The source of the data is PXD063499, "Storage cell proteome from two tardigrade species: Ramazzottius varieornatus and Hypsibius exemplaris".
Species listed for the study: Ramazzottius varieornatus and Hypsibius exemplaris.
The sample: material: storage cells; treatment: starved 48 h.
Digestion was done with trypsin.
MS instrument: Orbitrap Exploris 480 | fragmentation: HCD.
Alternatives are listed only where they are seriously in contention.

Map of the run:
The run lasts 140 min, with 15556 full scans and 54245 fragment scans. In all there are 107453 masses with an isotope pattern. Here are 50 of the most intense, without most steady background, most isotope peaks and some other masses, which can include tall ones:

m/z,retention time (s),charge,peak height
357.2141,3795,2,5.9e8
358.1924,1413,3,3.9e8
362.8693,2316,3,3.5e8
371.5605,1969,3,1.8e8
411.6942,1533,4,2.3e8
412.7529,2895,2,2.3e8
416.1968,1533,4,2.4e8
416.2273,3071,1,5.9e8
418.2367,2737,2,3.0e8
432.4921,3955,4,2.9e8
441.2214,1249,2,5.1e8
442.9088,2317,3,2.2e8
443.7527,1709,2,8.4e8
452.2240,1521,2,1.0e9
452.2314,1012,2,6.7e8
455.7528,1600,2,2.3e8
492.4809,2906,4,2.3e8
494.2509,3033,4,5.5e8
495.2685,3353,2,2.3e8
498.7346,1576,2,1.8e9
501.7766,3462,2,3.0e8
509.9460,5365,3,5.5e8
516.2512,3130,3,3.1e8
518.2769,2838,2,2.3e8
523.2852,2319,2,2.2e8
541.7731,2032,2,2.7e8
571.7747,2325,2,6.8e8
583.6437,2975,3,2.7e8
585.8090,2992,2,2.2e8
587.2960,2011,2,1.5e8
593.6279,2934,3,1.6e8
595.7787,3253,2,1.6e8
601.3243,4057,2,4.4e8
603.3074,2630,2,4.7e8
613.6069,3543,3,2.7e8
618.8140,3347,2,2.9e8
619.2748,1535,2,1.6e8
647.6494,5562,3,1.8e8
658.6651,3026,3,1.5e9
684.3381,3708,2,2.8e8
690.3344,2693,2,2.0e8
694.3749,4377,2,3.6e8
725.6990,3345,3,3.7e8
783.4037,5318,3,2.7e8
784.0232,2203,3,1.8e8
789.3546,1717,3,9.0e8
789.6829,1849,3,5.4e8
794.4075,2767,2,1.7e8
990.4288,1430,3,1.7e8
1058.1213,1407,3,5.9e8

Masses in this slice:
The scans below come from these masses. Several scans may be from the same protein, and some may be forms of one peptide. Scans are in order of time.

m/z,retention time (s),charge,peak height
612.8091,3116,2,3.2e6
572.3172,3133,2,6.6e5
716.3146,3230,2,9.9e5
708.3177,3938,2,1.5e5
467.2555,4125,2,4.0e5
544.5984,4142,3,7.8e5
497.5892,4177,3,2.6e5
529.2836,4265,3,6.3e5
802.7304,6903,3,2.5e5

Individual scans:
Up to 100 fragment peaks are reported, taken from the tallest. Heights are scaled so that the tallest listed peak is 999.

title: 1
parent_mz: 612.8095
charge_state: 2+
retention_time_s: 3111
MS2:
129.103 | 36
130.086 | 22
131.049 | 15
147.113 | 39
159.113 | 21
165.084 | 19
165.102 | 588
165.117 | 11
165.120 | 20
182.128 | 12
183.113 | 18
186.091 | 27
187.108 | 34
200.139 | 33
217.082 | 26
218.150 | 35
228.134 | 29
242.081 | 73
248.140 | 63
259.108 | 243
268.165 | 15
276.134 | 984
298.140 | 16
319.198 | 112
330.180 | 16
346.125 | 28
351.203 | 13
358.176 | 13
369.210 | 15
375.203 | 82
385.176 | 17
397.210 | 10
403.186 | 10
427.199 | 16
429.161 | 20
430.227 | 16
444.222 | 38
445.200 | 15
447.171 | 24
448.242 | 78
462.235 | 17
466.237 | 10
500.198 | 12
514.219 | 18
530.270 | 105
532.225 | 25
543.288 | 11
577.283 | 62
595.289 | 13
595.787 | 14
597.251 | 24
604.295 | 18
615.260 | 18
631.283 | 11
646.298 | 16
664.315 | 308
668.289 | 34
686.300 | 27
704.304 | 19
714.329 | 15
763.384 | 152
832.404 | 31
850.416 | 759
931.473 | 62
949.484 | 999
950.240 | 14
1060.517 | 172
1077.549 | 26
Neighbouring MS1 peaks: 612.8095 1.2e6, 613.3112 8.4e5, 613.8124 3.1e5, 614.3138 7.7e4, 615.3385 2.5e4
Assignment: FQVSVSEETAK [very high, 99%]
Source protein: Translocon-associated protein subunit delta (RvY_08856-1, A0A1D1VBX7)
Peaks accounted for:
y1-H2O: 129.103
y1-NH3: 130.086
y1: 147.113
int(VS-CO): 159.113
int(VS): 187.108
y2-H2O: 200.139
int(SE): 217.082
y2: 218.150
int(QV): 228.134
a2: 248.140
b2-NH3: 259.108
b2: 276.134
y3: 319.198
int(SEE): 346.125
b3-NH3: 358.176
b3: 375.203
int(SVSE): 403.186
y4-H2O: 430.227
b4-H2O: 444.222
int(SEET): 447.171
y4: 448.242
b4: 462.235
y9-H2O 2+: 466.237
y10-H2O 2+: 530.270
b5-H2O: 543.288
y5: 577.283
precursor-NH3 2+: 604.295
y6-H2O: 646.298
y6: 664.315
y7: 763.384
y8-H2O: 832.404
y8: 850.416
y9-H2O: 931.473
y9: 949.484
y10-NH3: 1060.517
y10: 1077.549

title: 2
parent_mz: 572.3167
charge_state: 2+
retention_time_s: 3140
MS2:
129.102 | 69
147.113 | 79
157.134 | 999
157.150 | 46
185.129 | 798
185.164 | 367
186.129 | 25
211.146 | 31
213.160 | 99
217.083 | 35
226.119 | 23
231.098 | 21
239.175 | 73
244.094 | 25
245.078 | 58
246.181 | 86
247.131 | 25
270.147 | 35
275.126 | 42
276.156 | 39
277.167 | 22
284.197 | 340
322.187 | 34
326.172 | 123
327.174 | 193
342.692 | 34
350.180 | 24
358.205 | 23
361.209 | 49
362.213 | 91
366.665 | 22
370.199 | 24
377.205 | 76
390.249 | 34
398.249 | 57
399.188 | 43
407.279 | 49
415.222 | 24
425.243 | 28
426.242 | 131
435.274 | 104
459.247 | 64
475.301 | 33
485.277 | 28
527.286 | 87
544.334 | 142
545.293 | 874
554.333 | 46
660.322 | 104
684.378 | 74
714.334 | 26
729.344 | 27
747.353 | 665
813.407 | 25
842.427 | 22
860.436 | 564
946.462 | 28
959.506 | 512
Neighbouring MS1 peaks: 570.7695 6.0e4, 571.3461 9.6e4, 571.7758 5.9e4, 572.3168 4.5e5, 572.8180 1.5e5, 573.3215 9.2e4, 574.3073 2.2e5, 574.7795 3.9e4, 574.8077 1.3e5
Assignment: AIVISDPATEK [very high, 99%]
Source protein: Insulin-degrading enzyme (RvY_05985-1, A0A1D1UZY2)
Peaks accounted for:
y1-H2O: 129.102
y1: 147.113
a2: 157.134
b2: 185.129
int(IV-CO): 185.164
int(IV): 213.160
int(TE): 231.098
int(PAT): 270.147
y2: 276.156
b3: 284.197
y3: 377.205
int(PATE): 399.188
int(VISD): 415.222
y5-H2O: 527.286
y5: 545.293
y6: 660.322
y7-H2O: 729.344
y7: 747.353
y8-H2O: 842.427
y8: 860.436
y9: 959.506

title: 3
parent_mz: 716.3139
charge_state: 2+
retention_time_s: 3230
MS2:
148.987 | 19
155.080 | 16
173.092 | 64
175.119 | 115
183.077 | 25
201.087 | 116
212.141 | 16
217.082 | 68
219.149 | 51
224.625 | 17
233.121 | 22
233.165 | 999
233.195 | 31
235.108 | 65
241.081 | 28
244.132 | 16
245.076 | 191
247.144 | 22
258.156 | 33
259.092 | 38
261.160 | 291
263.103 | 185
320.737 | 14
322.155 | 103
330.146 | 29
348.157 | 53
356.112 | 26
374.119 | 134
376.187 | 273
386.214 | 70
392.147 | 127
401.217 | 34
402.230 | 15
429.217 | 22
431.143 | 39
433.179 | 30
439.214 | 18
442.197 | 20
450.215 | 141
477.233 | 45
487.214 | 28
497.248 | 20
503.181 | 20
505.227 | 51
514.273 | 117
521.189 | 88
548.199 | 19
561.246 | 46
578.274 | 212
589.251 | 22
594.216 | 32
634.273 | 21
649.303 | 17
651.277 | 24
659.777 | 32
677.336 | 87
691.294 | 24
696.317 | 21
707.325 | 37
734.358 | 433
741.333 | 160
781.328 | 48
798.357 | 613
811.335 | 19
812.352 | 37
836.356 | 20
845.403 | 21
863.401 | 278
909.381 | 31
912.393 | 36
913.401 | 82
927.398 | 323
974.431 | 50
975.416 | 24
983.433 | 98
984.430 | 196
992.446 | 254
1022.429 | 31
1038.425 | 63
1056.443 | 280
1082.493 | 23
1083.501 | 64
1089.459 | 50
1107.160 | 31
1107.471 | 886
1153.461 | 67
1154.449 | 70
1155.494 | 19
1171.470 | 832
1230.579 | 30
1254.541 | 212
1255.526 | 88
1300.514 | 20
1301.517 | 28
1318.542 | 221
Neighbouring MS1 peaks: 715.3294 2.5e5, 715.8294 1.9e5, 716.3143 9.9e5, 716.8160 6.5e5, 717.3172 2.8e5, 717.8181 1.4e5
Assignment: IFDEEGYQQM[Oxidation]R [very high, 99%]
Source protein: Translocon-associated protein subunit delta (RvY_08856-1, A0A1D1VBX7)
Peaks accounted for:
y1: 175.119
int(DE-CO): 217.082
a2: 233.165
int(FD-CO): 235.108
int(EE-H2O): 241.081
int(DE): 245.076
y2-CH4SO: 258.156
int(EE): 259.092
b2: 261.160
int(FD): 263.103
y2: 322.155
int(DEE-H2O): 356.112
int(DEE): 374.119
b3: 376.187
y3-CH4SO: 386.214
int(FDE): 392.147
int(DEEG): 431.143
y3: 450.215
a4: 477.233
b4-H2O: 487.214
b4: 505.227
y4-CH4SO: 514.273
int(FDEE): 521.189
y4-NH3: 561.246
y4: 578.274
b5: 634.273
y10 2+: 659.777
y5-CH4SO: 677.336
b6: 691.294
y6-CH4SO: 734.358
y5: 741.333
y6-NH3: 781.328
y6: 798.357
b7-H2O: 836.356
y7-CH4SO: 863.401
y7: 927.398
y8-CH4SO: 992.446
y8-H2O: 1038.425
y8: 1056.443
y9-CH4SO: 1107.471
y9-H2O: 1153.461
y9-NH3: 1154.449
y9: 1171.470
y10-CH4SO: 1254.541
y10-NH3: 1301.517
y10: 1318.542
Probably co-isolated: EAFVATDEQYEK/2 at m/z 715.33, with b2 201.087, b3 348.157, y5 696.317, y7 912.393, y8 983.433

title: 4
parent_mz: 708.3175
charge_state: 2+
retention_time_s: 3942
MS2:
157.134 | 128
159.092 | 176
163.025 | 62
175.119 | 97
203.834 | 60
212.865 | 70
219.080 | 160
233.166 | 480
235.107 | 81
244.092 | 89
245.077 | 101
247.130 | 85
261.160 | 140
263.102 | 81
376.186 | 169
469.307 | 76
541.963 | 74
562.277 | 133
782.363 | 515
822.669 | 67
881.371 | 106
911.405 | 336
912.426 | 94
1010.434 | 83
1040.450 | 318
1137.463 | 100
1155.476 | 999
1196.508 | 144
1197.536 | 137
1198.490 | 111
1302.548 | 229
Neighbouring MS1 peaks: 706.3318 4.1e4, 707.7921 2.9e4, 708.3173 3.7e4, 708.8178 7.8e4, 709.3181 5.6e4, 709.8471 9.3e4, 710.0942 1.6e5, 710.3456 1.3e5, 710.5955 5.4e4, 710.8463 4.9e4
Relative to scan 3, this peptide measures about 15.99 Da lighter. The peaks in common include scan 3's b2, b3 and y1. Moved by the same mass: that scan's y4 to 562.277, y6 to 782.363, y7 to 911.405, y8 to 1040.450, y9 to 1155.476.
Assignment: IFDEEGYQQMR [very high, 99%]
Source protein: Translocon-associated protein subunit delta (RvY_08856-1, A0A1D1VBX7)
Peaks accounted for:
y1: 175.119
a2: 233.166
int(FD-CO): 235.107
int(DE): 245.077
b2: 261.160
int(FD): 263.102
b3: 376.186
y4: 562.277
y6: 782.363
y7: 911.405
y8: 1040.450
y9-H2O: 1137.463
y9: 1155.476
y10: 1302.548

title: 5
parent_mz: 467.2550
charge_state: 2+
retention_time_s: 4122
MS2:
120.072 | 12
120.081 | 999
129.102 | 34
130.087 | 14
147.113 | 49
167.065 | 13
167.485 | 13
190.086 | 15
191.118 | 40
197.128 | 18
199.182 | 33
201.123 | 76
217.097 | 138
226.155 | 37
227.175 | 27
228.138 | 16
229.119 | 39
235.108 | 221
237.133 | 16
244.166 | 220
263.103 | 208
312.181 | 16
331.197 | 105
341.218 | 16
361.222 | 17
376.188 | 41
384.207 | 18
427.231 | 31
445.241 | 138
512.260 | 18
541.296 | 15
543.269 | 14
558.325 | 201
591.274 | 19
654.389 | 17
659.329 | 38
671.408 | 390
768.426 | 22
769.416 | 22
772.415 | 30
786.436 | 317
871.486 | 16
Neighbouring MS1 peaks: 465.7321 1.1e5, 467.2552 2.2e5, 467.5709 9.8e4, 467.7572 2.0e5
Assignment: FDLLNSPK [very high, 99%]
Source protein: Insulin-degrading enzyme (RvY_05985-1, A0A1D1UZY2)
Peaks accounted for:
F immonium: 120.081
y1-H2O: 129.102
y1-NH3: 130.087
y1: 147.113
int(LL-CO): 199.182
int(DL-CO): 201.123
y2-H2O: 226.155
int(LL): 227.175
int(DL): 229.119
a2: 235.108
y2: 244.166
b2: 263.103
y3: 331.197
int(LLN): 341.218
b3: 376.188
y4-H2O: 427.231
y4: 445.241
y5-NH3: 541.296
y5: 558.325
y6-NH3: 654.389
y6: 671.408
y7-H2O: 768.426
y7-NH3: 769.416
y7: 786.436

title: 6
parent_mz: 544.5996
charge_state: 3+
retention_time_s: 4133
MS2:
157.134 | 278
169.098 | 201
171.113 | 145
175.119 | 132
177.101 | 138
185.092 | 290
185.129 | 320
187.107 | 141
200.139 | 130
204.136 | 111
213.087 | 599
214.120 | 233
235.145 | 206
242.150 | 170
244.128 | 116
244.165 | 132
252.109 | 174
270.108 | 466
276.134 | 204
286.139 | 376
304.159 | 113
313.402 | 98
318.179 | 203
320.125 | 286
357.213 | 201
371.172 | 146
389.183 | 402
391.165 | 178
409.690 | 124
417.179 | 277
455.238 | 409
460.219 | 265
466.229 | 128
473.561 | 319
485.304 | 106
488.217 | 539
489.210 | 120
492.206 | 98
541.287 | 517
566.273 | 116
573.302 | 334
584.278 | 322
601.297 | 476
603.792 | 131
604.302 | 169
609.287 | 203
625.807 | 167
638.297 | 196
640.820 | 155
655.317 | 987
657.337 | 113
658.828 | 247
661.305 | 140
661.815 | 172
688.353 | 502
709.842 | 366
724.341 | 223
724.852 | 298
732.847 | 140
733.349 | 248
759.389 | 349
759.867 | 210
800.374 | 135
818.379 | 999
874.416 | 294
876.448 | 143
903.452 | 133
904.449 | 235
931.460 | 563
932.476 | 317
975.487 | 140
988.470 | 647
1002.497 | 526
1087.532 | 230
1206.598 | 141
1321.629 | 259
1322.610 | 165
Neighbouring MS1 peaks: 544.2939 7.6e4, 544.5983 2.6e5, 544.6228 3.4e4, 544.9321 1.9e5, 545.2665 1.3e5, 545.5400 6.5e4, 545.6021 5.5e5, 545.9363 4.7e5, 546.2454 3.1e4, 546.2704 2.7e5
Assignment: GGVPDGFALYAEHNGK [very high, 99%]
Source protein: Translocon-associated protein subunit delta (RvY_08856-1, A0A1D1VBX7)
Peaks accounted for:
y2-NH3: 187.107
y2: 204.136
b3: 214.120
int(PDG): 270.108
int(GFA): 276.134
y3: 318.179
int(DGF): 320.125
int(DGFA): 391.165
y7 2+: 409.690
int(PDGF): 417.179
y4: 455.238
y8 2+: 466.229
y13 3+: 473.561
int(PDGFA): 488.217
y5-H2O: 566.273
y5: 584.278
int(PDGFAL): 601.297
y11 2+: 603.792
y6-NH3: 638.297
y6: 655.317
y12 2+: 661.305
y13 2+: 709.842
y7-H2O: 800.374
y7: 818.379
y8: 931.460
y9: 1002.497
y11: 1206.598
y12: 1321.629

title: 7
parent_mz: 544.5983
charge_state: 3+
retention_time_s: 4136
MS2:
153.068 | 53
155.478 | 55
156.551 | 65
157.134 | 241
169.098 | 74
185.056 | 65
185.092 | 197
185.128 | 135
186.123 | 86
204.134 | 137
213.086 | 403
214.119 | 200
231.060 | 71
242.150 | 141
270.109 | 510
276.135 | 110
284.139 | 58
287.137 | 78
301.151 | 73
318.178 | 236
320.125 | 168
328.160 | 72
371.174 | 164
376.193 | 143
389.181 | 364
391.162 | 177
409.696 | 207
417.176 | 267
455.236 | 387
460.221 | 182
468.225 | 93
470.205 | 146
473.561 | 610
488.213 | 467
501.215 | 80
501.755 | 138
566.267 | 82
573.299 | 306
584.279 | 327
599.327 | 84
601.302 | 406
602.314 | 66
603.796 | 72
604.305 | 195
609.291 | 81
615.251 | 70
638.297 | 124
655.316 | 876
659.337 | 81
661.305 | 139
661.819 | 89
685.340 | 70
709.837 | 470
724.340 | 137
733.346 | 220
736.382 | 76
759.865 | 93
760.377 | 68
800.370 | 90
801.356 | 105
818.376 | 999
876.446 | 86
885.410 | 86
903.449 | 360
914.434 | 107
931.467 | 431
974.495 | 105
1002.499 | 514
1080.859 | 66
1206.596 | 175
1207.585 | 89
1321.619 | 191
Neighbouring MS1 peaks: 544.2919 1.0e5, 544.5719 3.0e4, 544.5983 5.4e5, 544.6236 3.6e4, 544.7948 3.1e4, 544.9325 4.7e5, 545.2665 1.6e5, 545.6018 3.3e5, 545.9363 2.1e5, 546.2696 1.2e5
The same precursor as scan 6 and at about the same time. Shared peaks include scan 6's y8, y9, y11, y11 2+, y12, y12 2+, y13 2+ and y13 3+.
Assignment: GGVPDGFALYAEHNGK [very high, 99%]
Source protein: Translocon-associated protein subunit delta (RvY_08856-1, A0A1D1VBX7)
Peaks accounted for:
int(AL-CO): 157.134
int(PD-CO): 185.092
int(AL): 185.128
a3: 186.123
y2: 204.134
int(PD): 213.086
b3: 214.119
int(PDG): 270.109
int(GFA): 276.135
y3-NH3: 301.151
y3: 318.178
int(DGF): 320.125
y6 2+: 328.160
int(DGFA): 391.162
y7 2+: 409.696
int(PDGF): 417.176
y4: 455.236
y13 3+: 473.561
int(PDGFA): 488.213
y9 2+: 501.755
y5-H2O: 566.267
y5: 584.279
int(PDGFAL): 601.302
y11 2+: 603.796
y6-NH3: 638.297
y6: 655.316
y12 2+: 661.305
y13 2+: 709.837
y7-H2O: 800.370
y7-NH3: 801.356
y7: 818.376
y8-NH3: 914.434
y8: 931.467
y9: 1002.499
y11: 1206.596
y12: 1321.619

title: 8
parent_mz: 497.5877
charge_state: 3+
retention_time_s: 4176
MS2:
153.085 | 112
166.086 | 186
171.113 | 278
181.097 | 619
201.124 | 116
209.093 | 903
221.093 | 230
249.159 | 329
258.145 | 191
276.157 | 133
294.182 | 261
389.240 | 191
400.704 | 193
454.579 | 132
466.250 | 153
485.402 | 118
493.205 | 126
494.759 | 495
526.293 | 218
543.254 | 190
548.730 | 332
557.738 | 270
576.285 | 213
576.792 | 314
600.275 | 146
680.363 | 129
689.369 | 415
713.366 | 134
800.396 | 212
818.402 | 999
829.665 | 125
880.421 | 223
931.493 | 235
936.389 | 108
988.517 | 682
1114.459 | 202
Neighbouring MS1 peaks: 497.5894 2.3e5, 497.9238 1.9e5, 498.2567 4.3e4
Assignment: EPIYGIEYHLEK [very high, 99%]
Source protein: Insulin-degrading enzyme (RvY_05985-1, A0A1D1UZY2)
Peaks accounted for:
int(GI): 171.113
b2-H2O: 209.093
int(YG): 221.093
y2-H2O: 258.145
y2: 276.157
y3: 389.240
y6-H2O 2+: 400.704
y11 3+: 454.579
y7 2+: 466.250
y8 2+: 494.759
y4: 526.293
int(IEYH): 543.254
y9 2+: 576.285
y5: 689.369
y6-H2O: 800.396
y6: 818.402
y7: 931.493
y8: 988.517

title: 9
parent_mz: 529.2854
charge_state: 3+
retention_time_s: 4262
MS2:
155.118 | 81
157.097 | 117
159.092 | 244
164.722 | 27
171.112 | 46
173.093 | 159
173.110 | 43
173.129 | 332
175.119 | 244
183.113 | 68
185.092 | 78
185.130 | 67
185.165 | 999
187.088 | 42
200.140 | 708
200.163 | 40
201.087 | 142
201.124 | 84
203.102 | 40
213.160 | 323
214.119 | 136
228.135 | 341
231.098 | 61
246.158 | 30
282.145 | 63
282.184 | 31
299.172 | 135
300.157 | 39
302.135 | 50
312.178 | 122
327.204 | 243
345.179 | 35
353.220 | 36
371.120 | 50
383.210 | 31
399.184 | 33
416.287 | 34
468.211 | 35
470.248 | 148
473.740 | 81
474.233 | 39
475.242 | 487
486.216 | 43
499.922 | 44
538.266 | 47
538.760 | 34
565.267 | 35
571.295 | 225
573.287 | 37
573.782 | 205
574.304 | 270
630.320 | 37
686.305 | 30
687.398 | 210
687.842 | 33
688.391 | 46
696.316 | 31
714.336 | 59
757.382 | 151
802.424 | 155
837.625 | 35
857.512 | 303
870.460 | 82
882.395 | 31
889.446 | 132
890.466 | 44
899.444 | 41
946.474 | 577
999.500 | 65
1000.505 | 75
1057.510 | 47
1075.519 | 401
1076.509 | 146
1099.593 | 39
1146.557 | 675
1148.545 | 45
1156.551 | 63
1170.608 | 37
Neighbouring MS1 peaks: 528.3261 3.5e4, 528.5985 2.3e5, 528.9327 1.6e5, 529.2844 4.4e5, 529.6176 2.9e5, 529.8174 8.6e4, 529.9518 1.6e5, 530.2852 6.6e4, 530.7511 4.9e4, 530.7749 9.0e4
Assignment: LVNIAEGSDLVYHR [very high, 99%]
Source protein: Insulin-degrading enzyme (RvY_05985-1, A0A1D1UZY2)
Peaks accounted for:
int(AE-CO): 173.093
y1: 175.119
int(IA): 185.130
a2: 185.165
int(NI-CO): 200.140
int(AE): 201.087
b2: 213.160
int(VN): 214.119
int(NI): 228.135
int(NIA): 299.172
y2: 312.178
b3: 327.204
y8 2+: 473.740
y3: 475.242
y9 2+: 538.266
y10-NH3 2+: 565.267
y10 2+: 573.782
y4: 574.304
y11 2+: 630.320
y5: 687.398
y6: 802.424
y7: 889.446
b9: 899.444
y8: 946.474
y9-H2O: 1057.510
y9: 1075.519
y10: 1146.557

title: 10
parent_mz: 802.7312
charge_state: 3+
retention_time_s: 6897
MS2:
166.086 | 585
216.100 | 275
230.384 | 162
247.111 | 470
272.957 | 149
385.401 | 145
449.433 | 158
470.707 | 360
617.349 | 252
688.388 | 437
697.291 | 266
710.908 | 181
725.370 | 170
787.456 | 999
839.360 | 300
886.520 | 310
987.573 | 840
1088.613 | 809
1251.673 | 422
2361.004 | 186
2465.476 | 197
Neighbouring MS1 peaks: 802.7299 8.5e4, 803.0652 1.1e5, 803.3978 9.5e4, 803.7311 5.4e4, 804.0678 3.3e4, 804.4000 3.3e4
Assignment: VM[Oxidation]STFDAATSQYTTVVADLELK [high, 90%]
Source protein: Translocon-associated protein subunit delta (RvY_08856-1, A0A1D1VBX7)
Peaks accounted for:
int(SQ): 216.100
b2: 247.111
y5: 617.349
y6: 688.388
b6: 697.291
y13-NH3 2+: 725.370
y7: 787.456
b8: 839.360
y8: 886.520
y9: 987.573
y10: 1088.613
y11: 1251.673

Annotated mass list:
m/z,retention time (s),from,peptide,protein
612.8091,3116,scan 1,FQVSVSEETAK,Translocon-associated protein subunit delta (A0A1D1VBX7)
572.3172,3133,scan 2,AIVISDPATEK,Insulin-degrading enzyme (A0A1D1UZY2)
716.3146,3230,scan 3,IFDEEGYQQM[Oxidation]R,Translocon-associated protein subunit delta (A0A1D1VBX7)
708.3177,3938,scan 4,IFDEEGYQQMR,Translocon-associated protein subunit delta (A0A1D1VBX7)
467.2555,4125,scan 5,FDLLNSPK,Insulin-degrading enzyme (A0A1D1UZY2)
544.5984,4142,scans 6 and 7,GGVPDGFALYAEHNGK,Translocon-associated protein subunit delta (A0A1D1VBX7)
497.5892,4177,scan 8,EPIYGIEYHLEK,Insulin-degrading enzyme (A0A1D1UZY2)
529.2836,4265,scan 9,LVNIAEGSDLVYHR,Insulin-degrading enzyme (A0A1D1UZY2)
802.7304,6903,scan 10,VM[Oxidation]STFDAATSQYTTVVADLELK,Translocon-associated protein subunit delta (A0A1D1VBX7)

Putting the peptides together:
- Scans 1, 3, 4, 6, 7 and 10: 4 peptides of Translocon-associated protein subunit delta (RvY_08856-1, A0A1D1VBX7). These scans cover residues 34-55, 58-73, 87-97 and 107-117 of its 165 residues.
- Scans 2, 5, 8 and 9: 4 peptides of Insulin-degrading enzyme (RvY_05985-1, A0A1D1UZY2). These scans cover residues 62-72, 480-491, 522-529 and 752-765 of its 1047 residues.